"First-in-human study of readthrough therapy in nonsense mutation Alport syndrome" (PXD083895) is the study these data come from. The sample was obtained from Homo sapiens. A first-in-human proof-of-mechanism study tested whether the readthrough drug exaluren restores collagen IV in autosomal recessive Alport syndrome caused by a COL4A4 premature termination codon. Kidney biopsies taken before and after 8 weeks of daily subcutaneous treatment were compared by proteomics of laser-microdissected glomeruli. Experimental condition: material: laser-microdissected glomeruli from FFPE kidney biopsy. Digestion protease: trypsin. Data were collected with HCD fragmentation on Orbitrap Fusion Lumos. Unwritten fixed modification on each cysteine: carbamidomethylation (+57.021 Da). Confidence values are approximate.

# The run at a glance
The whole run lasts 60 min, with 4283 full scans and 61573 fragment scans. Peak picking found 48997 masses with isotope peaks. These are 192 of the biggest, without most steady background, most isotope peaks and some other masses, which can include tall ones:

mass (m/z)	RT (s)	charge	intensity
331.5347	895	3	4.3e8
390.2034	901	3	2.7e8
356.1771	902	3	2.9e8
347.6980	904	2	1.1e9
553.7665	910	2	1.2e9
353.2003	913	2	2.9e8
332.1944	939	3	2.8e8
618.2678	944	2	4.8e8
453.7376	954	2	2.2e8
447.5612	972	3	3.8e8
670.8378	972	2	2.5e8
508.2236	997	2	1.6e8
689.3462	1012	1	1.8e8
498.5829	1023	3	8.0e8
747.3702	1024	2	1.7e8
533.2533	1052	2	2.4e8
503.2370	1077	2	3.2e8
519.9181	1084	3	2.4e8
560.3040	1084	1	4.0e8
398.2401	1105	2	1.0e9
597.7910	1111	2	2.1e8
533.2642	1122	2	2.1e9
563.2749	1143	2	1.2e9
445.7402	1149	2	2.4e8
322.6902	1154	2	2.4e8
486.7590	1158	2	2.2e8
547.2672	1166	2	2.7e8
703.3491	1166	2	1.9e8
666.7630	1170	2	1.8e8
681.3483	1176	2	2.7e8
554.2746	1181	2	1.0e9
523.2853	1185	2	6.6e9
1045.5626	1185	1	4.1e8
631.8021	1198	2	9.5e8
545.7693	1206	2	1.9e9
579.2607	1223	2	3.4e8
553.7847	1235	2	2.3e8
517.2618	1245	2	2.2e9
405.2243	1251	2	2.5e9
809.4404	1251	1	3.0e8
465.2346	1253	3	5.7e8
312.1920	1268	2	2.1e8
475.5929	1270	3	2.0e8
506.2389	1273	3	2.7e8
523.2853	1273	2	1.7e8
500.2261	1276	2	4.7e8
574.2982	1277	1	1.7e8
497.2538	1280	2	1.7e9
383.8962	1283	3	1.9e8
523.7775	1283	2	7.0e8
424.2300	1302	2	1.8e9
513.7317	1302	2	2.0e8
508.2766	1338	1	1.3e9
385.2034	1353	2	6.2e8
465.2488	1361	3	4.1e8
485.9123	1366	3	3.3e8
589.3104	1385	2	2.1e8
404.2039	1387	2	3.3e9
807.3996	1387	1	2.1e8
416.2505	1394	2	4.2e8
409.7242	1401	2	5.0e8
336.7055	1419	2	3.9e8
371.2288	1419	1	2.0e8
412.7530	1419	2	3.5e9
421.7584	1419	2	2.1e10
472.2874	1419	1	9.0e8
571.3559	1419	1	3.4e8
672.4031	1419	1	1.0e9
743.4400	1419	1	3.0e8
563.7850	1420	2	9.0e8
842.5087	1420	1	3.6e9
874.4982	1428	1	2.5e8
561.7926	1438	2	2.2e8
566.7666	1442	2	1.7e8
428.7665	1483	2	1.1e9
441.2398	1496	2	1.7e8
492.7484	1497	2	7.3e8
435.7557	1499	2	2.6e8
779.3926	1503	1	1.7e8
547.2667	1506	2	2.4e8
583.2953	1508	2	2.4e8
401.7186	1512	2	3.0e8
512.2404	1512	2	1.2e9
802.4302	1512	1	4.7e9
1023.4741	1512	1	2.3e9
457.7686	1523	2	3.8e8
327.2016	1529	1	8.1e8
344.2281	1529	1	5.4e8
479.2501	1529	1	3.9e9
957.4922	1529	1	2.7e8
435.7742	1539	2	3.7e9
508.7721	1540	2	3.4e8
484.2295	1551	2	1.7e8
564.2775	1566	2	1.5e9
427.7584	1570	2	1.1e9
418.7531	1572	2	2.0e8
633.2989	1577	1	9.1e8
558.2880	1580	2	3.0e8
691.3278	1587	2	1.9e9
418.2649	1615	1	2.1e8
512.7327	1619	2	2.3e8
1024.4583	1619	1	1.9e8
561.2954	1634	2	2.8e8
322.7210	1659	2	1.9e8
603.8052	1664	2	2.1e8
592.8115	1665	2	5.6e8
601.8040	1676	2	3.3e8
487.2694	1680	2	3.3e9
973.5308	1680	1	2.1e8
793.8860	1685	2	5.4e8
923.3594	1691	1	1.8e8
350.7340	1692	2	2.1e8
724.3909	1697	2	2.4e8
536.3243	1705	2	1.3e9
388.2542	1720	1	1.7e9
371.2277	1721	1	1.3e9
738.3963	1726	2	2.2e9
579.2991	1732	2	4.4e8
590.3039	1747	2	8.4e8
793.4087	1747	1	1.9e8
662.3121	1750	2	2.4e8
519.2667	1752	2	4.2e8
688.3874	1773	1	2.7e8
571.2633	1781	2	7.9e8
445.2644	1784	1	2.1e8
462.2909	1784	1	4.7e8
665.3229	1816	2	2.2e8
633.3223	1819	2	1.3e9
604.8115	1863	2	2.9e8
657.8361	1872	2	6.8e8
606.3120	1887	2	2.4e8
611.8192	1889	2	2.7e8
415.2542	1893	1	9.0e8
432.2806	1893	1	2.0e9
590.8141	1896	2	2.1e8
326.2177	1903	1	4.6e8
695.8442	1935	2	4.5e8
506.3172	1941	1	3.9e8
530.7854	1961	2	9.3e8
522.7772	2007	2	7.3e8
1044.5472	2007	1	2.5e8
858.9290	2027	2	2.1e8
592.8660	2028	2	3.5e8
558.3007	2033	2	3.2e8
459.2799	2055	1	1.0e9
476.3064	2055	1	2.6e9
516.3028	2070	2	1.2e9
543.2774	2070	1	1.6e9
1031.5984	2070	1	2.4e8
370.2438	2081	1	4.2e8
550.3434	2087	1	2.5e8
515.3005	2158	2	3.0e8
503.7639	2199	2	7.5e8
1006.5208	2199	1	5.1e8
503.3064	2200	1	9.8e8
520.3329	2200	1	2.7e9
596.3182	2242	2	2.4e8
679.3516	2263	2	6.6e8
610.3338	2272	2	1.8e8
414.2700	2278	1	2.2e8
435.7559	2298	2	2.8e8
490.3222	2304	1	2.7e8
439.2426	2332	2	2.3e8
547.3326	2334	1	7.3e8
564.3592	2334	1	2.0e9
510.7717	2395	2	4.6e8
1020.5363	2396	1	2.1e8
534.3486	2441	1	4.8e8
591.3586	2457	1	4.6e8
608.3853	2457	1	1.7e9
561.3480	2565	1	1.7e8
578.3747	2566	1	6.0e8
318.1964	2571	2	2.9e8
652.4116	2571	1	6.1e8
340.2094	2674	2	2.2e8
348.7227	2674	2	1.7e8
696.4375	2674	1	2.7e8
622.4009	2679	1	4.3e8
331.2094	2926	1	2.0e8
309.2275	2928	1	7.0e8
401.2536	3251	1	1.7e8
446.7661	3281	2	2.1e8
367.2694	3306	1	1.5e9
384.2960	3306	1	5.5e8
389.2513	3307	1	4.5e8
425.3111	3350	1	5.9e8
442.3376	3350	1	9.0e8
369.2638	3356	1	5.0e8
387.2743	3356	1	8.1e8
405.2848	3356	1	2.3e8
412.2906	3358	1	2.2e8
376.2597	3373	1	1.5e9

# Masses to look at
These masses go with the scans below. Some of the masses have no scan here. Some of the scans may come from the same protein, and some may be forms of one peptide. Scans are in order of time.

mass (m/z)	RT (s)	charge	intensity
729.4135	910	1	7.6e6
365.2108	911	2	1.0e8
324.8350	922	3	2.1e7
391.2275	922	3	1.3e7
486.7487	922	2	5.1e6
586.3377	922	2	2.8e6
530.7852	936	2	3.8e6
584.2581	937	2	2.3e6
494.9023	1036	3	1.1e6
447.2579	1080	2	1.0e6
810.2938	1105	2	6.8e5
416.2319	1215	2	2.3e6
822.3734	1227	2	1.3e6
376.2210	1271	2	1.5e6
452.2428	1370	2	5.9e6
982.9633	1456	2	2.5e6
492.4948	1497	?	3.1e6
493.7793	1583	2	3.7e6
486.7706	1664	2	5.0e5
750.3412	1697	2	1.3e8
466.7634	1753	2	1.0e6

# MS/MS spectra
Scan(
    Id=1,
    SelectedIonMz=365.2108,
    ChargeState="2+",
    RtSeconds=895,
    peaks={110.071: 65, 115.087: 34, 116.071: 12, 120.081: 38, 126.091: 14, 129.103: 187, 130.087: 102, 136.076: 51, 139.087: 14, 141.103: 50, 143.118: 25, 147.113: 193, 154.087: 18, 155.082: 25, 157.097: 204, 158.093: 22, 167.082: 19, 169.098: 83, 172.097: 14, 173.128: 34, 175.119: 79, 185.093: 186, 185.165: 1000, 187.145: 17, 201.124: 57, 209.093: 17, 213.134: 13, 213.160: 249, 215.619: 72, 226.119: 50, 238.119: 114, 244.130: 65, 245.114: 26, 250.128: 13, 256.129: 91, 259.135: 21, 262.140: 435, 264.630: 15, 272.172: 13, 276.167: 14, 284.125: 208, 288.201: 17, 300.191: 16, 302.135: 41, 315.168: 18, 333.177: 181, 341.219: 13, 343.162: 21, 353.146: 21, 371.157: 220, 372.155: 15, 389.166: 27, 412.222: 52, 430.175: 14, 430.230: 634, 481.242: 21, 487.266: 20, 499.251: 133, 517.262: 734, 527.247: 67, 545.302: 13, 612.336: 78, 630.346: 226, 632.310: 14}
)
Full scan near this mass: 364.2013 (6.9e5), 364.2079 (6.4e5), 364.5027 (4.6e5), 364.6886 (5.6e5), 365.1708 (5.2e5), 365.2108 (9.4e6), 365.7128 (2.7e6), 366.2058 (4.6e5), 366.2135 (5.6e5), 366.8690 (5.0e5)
Peaks accounted for:
147.113,y1 +K
262.140,y2 +D
333.177,y3 +A
430.230,y4 +P
215.619,y4++
517.262,y5 +S
259.135,y5++
630.346,y6 +L
213.160,b2 +VL
300.191,b3 +S
129.103,y1-H2O
130.087,y1-NH3
244.130,y2-H2O
245.114,y2-NH3
315.168,y3-H2O
412.222,y4-H2O
499.251,y5-H2O
250.128,y5-H2O++
612.336,y6-H2O
185.165,a2
141.103,internal PA-CO
157.097,internal SP-CO
167.082,internal SP-H2O
169.098,internal PA
173.128,internal LS-CO
185.093,internal SP
201.124,internal LS
238.119,internal SPA-H2O
256.129,internal SPA
284.125,internal PAD
371.157,internal SPAD
Proposed peptide: VLSPADK (99%)
Source protein: Hemoglobin subunit alpha (HBA1, P69905) (or a close relative)

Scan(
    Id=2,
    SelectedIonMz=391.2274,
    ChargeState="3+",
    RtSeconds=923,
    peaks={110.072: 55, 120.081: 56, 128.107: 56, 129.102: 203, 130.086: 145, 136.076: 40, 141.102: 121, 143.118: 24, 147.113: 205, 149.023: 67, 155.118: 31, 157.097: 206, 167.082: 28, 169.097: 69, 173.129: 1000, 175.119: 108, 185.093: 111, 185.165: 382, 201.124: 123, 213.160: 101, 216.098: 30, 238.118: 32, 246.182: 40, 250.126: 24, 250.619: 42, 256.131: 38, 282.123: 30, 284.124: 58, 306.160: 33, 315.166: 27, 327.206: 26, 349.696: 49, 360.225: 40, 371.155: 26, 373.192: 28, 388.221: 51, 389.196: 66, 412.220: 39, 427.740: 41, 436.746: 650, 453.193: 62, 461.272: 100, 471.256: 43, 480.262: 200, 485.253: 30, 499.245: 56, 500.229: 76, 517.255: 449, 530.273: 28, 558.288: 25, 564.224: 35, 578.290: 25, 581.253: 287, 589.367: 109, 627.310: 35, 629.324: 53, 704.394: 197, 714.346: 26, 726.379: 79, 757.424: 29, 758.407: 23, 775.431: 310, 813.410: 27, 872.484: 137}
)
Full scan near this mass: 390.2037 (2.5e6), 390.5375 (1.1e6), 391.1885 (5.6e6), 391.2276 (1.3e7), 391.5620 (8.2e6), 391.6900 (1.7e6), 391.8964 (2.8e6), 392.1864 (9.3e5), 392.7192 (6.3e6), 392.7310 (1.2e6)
Relative to scan 1, the neutral mass is about 442.25 Da heavier. The peaks in common include scan 1's b2 and y1. Shifted by that mass, divided by the ion's charge: scan 1's y2 to 704.394 (y6 here), y3 to 775.431 (y7 here), y4 to 872.484 (y8 here), y4++ to 436.746 (y8++ here), y5++ to 480.262 (y9++ here).
Peaks accounted for:
147.113,y1 +K
246.182,y2 +V
360.225,y3 +N
461.272,y4 +T
589.367,y5 +K
704.394,y6 +D
775.431,y7 +A
388.221,y7++
872.484,y8 +P
436.746,y8++
480.262,y9++ +S
213.160,b2 +VL
129.102,y1-H2O
130.086,y1-NH3
757.424,y7-H2O
758.407,y7-NH3
427.740,y8-H2O++
471.256,y9-H2O++
185.165,a2
141.102,internal PA-CO
157.097,internal SP-CO
167.082,internal SP-H2O
169.097,internal PA
173.129,internal LS-CO
185.093,internal SP
201.124,internal LS
216.098,internal TN
238.118,internal SPA-H2O
256.131,internal SPA
284.124,internal PAD
315.166,internal ADK
371.155,internal SPAD
412.220,internal PADK
627.310,internal PADKTN
Proposed peptide: VLSPADKTNVK (99%)
Source protein: Hemoglobin subunit alpha (HBA1, P69905) (or a close relative)

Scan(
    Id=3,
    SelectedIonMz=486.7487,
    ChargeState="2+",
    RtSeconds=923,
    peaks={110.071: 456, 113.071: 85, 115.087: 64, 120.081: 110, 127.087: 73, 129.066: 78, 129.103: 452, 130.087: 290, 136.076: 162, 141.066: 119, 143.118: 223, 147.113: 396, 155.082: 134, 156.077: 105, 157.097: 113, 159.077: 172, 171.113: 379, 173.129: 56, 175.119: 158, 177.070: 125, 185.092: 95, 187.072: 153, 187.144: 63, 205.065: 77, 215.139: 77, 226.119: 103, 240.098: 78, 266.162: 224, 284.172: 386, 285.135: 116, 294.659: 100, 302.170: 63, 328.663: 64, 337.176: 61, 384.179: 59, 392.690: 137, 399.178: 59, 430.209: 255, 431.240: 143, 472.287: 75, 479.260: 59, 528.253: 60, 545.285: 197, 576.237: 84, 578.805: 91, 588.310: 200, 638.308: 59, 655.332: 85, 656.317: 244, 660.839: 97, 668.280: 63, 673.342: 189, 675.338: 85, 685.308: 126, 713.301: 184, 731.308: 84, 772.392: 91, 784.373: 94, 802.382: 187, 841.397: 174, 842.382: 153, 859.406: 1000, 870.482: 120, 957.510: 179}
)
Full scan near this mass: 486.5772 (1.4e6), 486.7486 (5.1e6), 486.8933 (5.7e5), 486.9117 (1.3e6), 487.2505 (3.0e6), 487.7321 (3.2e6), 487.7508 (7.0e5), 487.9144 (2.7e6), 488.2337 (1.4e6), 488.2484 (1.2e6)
Peaks accounted for:
147.113,y1 +K
284.172,y2 +H
431.240,y3 +F
545.285,y4 +N
673.342,y5 +Q
337.176,y5++
802.382,y6 +E
859.406,y7 +G
430.209,y7++
171.113,b2 +LG
129.103,y1-H2O
130.087,y1-NH3
266.162,y2-H2O
528.253,y4-NH3
656.317,y5-NH3
328.663,y5-NH3++
784.373,y6-H2O
392.690,y6-H2O++
841.397,y7-H2O
842.382,y7-NH3
143.118,a2
159.077,internal GE-CO
187.072,internal GE
285.135,internal FH
399.178,internal NFH
110.071,imm H
120.081,imm F
Proposed peptide: LGEQNFHK (99%)
Source protein: Collagen alpha-2(VI) chain (COL6A2, P12110)

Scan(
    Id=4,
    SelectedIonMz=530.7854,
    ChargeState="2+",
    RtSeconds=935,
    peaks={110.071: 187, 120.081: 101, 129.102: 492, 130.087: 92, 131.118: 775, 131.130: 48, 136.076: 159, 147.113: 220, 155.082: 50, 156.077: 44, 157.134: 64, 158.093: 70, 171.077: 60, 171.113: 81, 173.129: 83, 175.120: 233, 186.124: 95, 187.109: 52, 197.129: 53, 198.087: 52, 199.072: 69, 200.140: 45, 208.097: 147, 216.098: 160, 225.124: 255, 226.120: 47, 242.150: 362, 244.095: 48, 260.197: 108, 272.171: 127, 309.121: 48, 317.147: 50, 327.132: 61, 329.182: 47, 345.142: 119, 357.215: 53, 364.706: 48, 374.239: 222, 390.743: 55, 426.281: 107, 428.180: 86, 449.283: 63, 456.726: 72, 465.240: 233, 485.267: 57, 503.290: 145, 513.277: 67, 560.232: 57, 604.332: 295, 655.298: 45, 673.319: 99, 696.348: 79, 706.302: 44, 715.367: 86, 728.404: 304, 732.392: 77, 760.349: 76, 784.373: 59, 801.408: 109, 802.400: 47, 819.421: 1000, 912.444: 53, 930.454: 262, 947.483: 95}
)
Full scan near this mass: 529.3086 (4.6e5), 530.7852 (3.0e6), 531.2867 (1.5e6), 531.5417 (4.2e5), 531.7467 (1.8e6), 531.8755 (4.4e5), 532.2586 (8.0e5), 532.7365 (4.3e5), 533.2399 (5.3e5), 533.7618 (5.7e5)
Peaks accounted for:
147.113,y1 +K
260.197,y2 +L
374.239,y3 +N
604.332,y5 +TE
732.392,y6 +Q
819.421,y7 +S
947.483,y8 +Q
242.150,b2 +LQ
329.182,b3 +S
129.102,y1-H2O
130.087,y1-NH3
357.215,y3-NH3
485.267,y4-H2O
715.367,y6-NH3
801.408,y7-H2O
802.400,y7-NH3
930.454,y8-NH3
465.240,y8-H2O++
225.124,b2-NH3
198.087,internal QS-H2O
216.098,internal QS
244.095,internal EN
317.147,internal SQT
327.132,internal TEN-H2O
345.142,internal TEN
Proposed peptide: LQSQTENLK (99%)
Source protein: Keratin, type II cytoskeletal 78 (KRT78, Q8N1N4) (or a close relative), a common contaminant

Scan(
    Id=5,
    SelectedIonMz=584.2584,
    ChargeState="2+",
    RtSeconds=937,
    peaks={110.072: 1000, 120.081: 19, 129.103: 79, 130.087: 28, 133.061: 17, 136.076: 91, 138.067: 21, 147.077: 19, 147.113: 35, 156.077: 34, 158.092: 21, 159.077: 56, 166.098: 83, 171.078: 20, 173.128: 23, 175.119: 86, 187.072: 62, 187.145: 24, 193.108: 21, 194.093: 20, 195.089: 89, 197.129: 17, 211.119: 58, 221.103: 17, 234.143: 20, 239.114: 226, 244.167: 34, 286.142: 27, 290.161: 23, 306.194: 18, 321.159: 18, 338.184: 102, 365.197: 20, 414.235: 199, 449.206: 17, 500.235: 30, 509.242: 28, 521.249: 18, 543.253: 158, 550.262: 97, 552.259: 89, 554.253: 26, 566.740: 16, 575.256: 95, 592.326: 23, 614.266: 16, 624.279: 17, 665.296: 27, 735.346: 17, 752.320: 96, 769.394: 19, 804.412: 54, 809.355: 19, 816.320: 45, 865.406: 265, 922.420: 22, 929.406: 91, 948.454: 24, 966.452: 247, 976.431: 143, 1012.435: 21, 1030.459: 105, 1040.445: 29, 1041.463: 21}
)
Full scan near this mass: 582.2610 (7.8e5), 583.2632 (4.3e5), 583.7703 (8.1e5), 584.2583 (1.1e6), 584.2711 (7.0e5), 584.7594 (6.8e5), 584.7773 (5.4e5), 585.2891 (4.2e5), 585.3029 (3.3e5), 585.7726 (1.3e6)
Peaks accounted for:
175.119,y1 +R
338.184,y2 +Y
614.266,y4 +M[Oxidation]E
816.320,y6 +SD
929.406,y7 +L
1030.459,y8 +T
239.114,b2 +HT
554.253,b5 +LSD
158.092,y1-NH3
321.159,y2-NH3
550.262,y4-CH4SO
752.320,y6-CH4SO
865.406,y7-CH4SO
966.452,y8-CH4SO
1012.435,y8-H2O
221.103,b2-H2O
211.119,a2
552.259,parent-CH4SO++
575.256,parent-H2O++
110.072,imm H
136.076,imm Y
Proposed peptide: HTLSDM[Oxidation]EYR (99%)
Source protein: Protein POF1B (POF1B, Q8WVV4)

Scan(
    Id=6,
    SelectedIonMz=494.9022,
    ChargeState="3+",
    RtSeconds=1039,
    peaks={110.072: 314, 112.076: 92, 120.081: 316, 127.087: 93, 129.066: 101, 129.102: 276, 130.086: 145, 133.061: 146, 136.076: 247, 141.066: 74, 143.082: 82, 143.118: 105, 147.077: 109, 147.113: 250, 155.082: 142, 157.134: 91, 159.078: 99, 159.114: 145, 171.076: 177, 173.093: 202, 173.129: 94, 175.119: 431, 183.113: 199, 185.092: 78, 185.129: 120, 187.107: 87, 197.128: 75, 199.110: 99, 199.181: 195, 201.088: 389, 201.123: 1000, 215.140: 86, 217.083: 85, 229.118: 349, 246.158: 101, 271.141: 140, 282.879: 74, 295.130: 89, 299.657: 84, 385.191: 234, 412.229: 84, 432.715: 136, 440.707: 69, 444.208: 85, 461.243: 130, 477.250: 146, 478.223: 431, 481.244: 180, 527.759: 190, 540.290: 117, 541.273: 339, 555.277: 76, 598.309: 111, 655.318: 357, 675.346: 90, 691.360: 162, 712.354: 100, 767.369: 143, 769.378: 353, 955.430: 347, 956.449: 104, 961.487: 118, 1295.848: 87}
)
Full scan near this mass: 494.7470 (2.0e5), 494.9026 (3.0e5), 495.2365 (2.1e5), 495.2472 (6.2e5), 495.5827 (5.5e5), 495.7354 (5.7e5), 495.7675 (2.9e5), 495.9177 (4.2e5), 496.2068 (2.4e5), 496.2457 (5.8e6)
Peaks accounted for:
175.119,y1 +R
246.158,y2 +A
461.243,y4 +SQ
598.309,y5 +H
299.657,y5++
712.354,y7 +GG
769.378,y8 +G
385.191,y8++
955.430,y10 +GE
478.223,y10++
527.759,y11++ +V
229.118,b2 +DL
440.707,y9-H2O++
675.346,y14-H2O++
201.123,a2
157.134,internal LA-CO
173.093,internal AE-CO
185.129,internal LA
201.088,internal AE
110.072,imm H
Proposed peptide: DLAEVGEGGGHSQAR (99%)
Source protein: 182 kDa tankyrase-1-binding protein (TNKS1BP1, Q9C0C2)

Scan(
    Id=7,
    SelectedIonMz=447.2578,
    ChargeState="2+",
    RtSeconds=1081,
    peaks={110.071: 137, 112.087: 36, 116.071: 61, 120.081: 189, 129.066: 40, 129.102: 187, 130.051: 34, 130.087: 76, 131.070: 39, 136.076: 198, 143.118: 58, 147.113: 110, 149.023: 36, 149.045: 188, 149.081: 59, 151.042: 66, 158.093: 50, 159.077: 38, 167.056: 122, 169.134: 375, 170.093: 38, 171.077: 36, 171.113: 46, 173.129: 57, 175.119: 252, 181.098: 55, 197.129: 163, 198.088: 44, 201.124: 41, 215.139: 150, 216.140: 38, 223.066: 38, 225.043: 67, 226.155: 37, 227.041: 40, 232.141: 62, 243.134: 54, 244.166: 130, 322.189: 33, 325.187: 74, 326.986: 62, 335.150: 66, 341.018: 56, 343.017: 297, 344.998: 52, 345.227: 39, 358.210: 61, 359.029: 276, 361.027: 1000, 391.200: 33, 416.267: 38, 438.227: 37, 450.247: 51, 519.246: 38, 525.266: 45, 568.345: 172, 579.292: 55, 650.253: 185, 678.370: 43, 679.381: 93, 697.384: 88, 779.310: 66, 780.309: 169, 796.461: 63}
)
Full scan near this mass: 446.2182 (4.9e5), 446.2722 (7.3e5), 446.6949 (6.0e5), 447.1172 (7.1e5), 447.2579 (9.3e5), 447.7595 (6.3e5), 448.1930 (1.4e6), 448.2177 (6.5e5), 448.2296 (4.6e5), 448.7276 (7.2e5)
Peaks accounted for:
147.113,y1 +K
244.166,y2 +P
358.210,y3 +N
568.345,y5 +PL
697.384,y6 +E
796.461,y7 +V
197.129,b2 +PV
129.102,y1-H2O
130.087,y1-NH3
226.155,y2-H2O
679.381,y6-H2O
169.134,a2
325.187,internal PLN
Proposed peptide: PVEPLNPK (99%)
Source protein: Podocin (NPHS2, Q9NP85)

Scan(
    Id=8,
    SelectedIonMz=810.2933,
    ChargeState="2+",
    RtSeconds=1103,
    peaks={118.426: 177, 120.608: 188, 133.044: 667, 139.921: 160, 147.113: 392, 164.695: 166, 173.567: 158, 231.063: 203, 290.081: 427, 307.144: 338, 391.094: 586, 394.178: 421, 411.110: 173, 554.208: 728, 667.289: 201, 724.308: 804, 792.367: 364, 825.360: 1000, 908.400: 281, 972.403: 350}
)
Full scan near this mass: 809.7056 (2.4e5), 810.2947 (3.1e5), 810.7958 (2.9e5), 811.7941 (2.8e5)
Peaks accounted for:
147.113,y1 +K
307.144,y2 +C
394.178,y3 +S
554.208,y4 +C
667.289,y5 +L
724.308,y6 +G
825.360,y7 +T
972.403,y8 +M[Oxidation]
231.063,b2 +DD
391.094,b3 +C
908.400,y8-CH4SO
290.081,internal CE
133.044,imm C(cam)
Proposed peptide: DDCEQM[Oxidation]TGLCSCK (99%)
Source protein: Agrin (AGRN, O00468)

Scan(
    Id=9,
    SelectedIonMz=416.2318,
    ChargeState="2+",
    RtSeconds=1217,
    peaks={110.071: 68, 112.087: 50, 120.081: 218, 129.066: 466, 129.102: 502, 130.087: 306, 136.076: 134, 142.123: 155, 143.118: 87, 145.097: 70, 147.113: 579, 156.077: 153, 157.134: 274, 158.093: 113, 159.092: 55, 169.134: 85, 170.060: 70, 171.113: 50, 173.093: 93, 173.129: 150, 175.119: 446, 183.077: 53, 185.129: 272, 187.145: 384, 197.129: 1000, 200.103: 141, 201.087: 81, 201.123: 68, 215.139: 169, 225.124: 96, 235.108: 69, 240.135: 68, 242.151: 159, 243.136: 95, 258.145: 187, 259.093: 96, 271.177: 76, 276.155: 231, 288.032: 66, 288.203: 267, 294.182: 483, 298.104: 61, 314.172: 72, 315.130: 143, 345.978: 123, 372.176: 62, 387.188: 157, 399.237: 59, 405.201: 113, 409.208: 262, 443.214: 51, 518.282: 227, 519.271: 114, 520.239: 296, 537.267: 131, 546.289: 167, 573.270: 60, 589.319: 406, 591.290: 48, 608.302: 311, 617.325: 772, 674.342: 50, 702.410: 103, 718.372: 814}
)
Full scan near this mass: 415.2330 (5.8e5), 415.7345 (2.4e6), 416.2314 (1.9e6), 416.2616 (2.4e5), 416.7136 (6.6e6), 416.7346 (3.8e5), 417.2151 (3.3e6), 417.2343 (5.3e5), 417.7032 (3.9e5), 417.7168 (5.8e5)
Peaks accounted for:
147.113,y1 +K
589.319,y5
702.410,y6 +L
243.136,b2 +EL
314.172,b3 +A
443.214,b4 +E
129.102,y1-H2O
130.087,y1-NH3
225.124,b2-H2O
215.139,a2
Proposed peptide: ELAENKK (45%) / ELEATLR (15%) / something else (40%)

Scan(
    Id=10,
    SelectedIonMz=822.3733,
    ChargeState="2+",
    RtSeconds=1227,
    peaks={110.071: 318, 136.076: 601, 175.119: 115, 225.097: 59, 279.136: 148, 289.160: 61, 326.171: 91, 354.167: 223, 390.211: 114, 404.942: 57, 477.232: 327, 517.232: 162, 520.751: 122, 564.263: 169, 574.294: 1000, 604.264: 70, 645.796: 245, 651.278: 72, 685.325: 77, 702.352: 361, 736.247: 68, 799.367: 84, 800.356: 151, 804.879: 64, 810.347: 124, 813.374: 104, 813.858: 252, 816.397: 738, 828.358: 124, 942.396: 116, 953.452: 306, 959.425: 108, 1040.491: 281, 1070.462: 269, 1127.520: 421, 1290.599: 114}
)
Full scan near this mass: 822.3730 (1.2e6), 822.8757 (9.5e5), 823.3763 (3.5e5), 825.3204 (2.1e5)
Peaks accounted for:
175.119,y1 +R
289.160,y3 +GG
390.211,y4 +T
574.294,y6 +PS
702.352,y7 +Q
816.397,y8 +N
953.452,y9 +H
1040.491,y10 +S
520.751,y10++
1127.520,y11 +S
564.263,y11++
1290.599,y12 +Y
645.796,y12++
354.167,b3 +[Gln->pyro-Glu]-QEI
517.232,b4 +Y
604.264,b5 +S
828.358,b7 +SH
942.396,b8 +N
1070.462,b9 +Q
685.325,y7-NH3
799.367,y8-NH3
810.347,b7-H2O
326.171,a3
800.356,a7
813.374,parent-H2O++
813.858,parent-NH3++
225.097,internal SH
110.071,imm H
136.076,imm Y
Proposed peptide: [Gln->pyro-Glu]-QEIYSSHNQPSTGGR (99%)
Source protein: Protein POF1B (POF1B, Q8WVV4)

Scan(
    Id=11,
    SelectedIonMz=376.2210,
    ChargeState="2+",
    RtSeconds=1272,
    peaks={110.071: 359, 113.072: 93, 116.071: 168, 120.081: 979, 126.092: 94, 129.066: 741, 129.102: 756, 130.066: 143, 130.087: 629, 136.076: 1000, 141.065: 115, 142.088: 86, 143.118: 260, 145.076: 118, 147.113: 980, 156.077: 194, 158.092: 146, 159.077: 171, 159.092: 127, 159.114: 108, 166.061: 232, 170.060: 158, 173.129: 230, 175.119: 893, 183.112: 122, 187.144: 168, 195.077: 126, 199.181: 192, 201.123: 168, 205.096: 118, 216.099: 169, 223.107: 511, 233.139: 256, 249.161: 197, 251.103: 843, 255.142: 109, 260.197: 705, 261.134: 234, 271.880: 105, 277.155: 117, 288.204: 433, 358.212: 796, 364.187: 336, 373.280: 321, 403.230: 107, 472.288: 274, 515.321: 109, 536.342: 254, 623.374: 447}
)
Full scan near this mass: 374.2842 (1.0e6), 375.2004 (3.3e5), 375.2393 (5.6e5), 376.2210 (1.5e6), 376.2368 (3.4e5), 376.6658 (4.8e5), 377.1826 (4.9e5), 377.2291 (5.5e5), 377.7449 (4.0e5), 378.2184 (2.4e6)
Peaks accounted for:
147.113,y1 +K
260.197,y2 +L
373.280,y3 +I
536.342,y4 +Y
623.374,y5 +S
129.066,b2 +GA
216.099,b3 +S
129.102,y1-H2O
130.087,y1-NH3
364.187,internal SYI
136.076,imm Y
Proposed peptide: GASYILK (98%)
Source protein: Leukocyte elastase inhibitor (SERPINB1, P30740)

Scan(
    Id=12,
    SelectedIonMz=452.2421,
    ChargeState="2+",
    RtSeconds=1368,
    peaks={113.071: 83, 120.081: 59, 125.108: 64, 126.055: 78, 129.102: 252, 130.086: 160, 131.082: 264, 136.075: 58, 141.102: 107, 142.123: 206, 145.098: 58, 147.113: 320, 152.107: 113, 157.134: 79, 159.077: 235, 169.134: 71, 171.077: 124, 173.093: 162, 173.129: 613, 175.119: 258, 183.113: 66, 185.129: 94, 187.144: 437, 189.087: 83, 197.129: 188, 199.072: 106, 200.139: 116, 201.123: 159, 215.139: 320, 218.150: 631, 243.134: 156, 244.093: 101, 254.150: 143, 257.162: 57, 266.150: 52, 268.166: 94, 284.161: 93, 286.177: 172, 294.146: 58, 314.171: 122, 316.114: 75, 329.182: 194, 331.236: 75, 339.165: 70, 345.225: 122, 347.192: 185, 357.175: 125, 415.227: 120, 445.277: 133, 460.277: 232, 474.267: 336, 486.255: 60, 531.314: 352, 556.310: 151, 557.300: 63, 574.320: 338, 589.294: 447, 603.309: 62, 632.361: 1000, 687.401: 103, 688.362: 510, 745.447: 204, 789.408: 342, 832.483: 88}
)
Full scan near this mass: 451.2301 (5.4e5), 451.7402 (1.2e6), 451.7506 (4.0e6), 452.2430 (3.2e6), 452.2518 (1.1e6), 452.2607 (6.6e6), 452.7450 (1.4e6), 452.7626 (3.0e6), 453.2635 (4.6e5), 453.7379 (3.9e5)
Peaks accounted for:
147.113,y1 +K
218.150,y2 +A
347.192,y3 +E
460.277,y4 +I
329.182,b3 +EKA
129.102,y1-H2O
130.086,y1-NH3
200.139,y2-H2O
201.123,y2-NH3
Proposed peptide: EKADIEAK (98%)
Source protein: F-BAR and double SH3 domains protein 2 (FCHSD2, O94868)

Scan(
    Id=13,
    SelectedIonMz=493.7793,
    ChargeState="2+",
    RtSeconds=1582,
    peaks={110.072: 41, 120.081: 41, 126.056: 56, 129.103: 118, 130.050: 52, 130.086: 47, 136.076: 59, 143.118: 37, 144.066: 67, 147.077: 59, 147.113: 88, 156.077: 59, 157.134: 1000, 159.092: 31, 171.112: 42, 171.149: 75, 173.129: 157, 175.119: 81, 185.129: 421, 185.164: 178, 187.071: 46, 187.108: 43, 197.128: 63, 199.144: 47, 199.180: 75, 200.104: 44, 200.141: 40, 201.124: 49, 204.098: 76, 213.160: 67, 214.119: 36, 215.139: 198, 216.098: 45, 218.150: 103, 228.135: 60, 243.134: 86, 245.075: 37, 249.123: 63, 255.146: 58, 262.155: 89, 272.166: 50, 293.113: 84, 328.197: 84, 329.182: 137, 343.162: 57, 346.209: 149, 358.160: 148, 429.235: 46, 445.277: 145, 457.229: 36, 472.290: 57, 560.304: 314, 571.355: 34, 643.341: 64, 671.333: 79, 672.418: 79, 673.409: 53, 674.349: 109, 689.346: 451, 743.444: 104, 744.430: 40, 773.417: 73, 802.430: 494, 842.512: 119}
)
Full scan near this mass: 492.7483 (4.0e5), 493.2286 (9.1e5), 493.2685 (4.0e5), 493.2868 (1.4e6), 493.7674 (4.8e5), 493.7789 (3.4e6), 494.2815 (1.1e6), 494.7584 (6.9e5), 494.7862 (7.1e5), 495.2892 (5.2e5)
Peaks accounted for:
147.113,y1 +K
218.150,y2 +A
346.209,y3 +Q
445.277,y4 +V
560.304,y5 +D
689.346,y6 +E
802.430,y7 +L
185.129,b2 +AL
129.103,y1-H2O
130.086,y1-NH3
200.141,y2-H2O
201.124,y2-NH3
328.197,y3-H2O
329.182,y3-NH3
671.333,y6-H2O
157.134,a2
200.104,internal QA
215.139,internal LE-CO
228.135,internal VQ
243.134,internal LE
245.075,internal ED
343.162,internal DVQ
358.160,internal LED
457.229,internal LEDV
Proposed peptide: ALLEDVQAK (99%)
Source protein: Serpin B4 (SERPINB4, P48594)

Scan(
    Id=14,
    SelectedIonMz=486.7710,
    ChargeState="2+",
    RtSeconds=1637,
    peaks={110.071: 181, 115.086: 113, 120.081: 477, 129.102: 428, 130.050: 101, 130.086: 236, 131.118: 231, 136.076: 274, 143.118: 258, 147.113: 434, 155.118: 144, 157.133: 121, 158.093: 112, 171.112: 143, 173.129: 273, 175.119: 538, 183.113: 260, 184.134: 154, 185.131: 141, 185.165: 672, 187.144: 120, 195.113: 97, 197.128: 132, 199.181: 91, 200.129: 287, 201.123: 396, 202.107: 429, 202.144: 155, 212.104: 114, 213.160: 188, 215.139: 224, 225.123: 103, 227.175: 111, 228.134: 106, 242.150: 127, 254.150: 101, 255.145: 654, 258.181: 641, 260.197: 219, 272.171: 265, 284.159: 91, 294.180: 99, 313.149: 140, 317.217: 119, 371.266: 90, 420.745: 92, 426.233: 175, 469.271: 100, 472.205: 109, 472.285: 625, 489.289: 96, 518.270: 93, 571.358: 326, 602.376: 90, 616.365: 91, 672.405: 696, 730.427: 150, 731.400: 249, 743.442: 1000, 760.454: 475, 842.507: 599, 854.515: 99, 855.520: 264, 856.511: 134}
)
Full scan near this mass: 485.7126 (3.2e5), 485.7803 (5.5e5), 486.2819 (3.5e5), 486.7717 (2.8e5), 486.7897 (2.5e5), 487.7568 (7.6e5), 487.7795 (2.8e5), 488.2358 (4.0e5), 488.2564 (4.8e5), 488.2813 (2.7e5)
Peaks accounted for:
147.113,y1 +K
260.197,y2 +L
616.365,y6
731.400,y7 +D
242.150,b2 +IQ
129.102,y1-H2O
130.086,y1-NH3
225.123,b2-NH3
Proposed peptide: IQDGLGELK (65%) / something else (35%)
Source protein: Cullin-1 (CUL1, Q13616), if the peptide is right

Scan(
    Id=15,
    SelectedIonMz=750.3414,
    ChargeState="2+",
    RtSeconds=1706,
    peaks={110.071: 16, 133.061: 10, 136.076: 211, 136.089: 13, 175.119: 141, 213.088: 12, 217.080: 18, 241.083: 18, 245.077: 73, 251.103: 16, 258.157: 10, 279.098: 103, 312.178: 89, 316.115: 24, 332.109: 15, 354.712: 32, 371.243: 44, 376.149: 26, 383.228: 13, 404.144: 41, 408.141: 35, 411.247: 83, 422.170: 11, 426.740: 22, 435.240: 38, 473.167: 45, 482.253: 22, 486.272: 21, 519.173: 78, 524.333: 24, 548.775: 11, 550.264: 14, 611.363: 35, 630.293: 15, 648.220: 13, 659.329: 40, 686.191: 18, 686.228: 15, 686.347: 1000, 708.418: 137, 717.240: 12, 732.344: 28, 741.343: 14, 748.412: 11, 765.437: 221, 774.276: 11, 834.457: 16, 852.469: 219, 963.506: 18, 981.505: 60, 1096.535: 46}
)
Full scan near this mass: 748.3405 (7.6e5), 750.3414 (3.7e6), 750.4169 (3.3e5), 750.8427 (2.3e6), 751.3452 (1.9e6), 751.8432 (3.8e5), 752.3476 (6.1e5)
Peaks accounted for:
175.119,y1 +R
312.178,y2 +H
411.247,y3 +V
524.333,y4 +I
611.363,y5 +S
708.418,y6 +P
354.712,y6++
765.437,y7 +G
383.228,y7++
852.469,y8 +S
426.740,y8++
981.505,y9 +E
1096.535,y10 +D
548.775,y10++
241.083,b2 +[Gln->pyro-Glu]-QE
404.144,b3 +Y
519.173,b4 +D
648.220,b5 +E
748.412,y7-NH3
834.457,y8-H2O
963.506,y9-H2O
482.253,y9-H2O++
717.240,b6-H2O
213.088,a2
376.149,a3
741.343,parent-H2O++
217.080,internal ES
245.077,internal DE
251.103,internal YD-CO
279.098,internal YD
332.109,internal DES
408.141,internal EYD
110.071,imm H
136.076,imm Y
Proposed peptide: [Gln->pyro-Glu]-QEYDESGPSIVHR (99%)
Source protein: Actin, cytoplasmic 1 (ACTB, P60709) (or a close relative)

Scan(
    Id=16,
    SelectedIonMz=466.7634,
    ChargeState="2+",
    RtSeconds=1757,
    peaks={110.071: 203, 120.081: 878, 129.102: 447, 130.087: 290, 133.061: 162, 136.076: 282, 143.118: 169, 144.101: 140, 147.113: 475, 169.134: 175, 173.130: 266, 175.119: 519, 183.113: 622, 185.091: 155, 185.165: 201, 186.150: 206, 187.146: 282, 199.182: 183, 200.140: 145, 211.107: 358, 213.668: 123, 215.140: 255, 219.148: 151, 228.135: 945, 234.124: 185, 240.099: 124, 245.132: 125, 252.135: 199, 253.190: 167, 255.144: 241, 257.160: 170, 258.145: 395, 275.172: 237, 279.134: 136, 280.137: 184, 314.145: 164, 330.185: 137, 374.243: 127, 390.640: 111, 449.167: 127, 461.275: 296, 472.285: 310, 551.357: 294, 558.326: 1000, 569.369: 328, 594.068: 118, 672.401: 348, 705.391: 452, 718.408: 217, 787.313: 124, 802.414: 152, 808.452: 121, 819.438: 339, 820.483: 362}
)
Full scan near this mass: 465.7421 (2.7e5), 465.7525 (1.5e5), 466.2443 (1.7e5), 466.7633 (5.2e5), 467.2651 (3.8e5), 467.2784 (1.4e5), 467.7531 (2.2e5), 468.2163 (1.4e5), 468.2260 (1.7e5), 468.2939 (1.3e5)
Peaks accounted for:
147.113,y1 +K
275.172,y2 +Q
374.243,y3 +V
461.275,y4 +S
558.326,y5 +P
705.391,y6 +F
819.438,y7 +N
228.135,b2 +LN
129.102,y1-H2O
130.087,y1-NH3
257.160,y2-H2O
258.145,y2-NH3
802.414,y7-NH3
211.107,b2-NH3
200.140,a2
185.091,internal PS
120.081,imm F
Proposed peptide: LNFPSVQK (99%)
Source protein: Alpha-2-macroglobulin-like protein 1 (A2ML1, A8K2U0)

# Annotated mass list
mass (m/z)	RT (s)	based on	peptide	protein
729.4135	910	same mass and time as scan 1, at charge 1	VLSPADK	HBA1 (or a close relative)
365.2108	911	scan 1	VLSPADK	HBA1 (or a close relative)
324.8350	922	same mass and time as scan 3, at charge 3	LGEQNFHK	COL6A2
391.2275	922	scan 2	VLSPADKTNVK	HBA1 (or a close relative)
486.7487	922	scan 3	LGEQNFHK	COL6A2
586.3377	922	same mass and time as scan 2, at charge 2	VLSPADKTNVK	HBA1 (or a close relative)
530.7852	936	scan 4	LQSQTENLK	KRT78 (or a close relative), a contaminant
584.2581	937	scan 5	HTLSDM[Oxidation]EYR	POF1B
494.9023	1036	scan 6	DLAEVGEGGGHSQAR	TNKS1BP1
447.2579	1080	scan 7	PVEPLNPK	NPHS2
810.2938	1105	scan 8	DDCEQM[Oxidation]TGLCSCK	AGRN
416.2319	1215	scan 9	ELAENKK (only a guess)	-
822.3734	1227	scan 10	[Gln->pyro-Glu]-QEIYSSHNQPSTGGR	POF1B
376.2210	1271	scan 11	GASYILK	SERPINB1
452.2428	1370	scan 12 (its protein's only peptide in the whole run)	EKADIEAK	FCHSD2 (rests on one peptide)
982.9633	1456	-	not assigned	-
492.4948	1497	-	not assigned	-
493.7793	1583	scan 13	ALLEDVQAK	SERPINB4
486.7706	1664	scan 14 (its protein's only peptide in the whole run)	IQDGLGELK (uncertain)	CUL1, if the peptide is right (rests on one peptide)
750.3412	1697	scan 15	[Gln->pyro-Glu]-QEYDESGPSIVHR	ACTB (or a close relative)
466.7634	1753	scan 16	LNFPSVQK	A2ML1

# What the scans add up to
- Scans 1 and 2: 2 peptides of Hemoglobin subunit alpha (HBA1, P69905). These scans cover residues 2-12 of its 142 residues.
- Scans 5 and 10: 2 peptides of Protein POF1B (POF1B, Q8WVV4). These scans cover residues 410-418 and 529-543 of its 589 residues.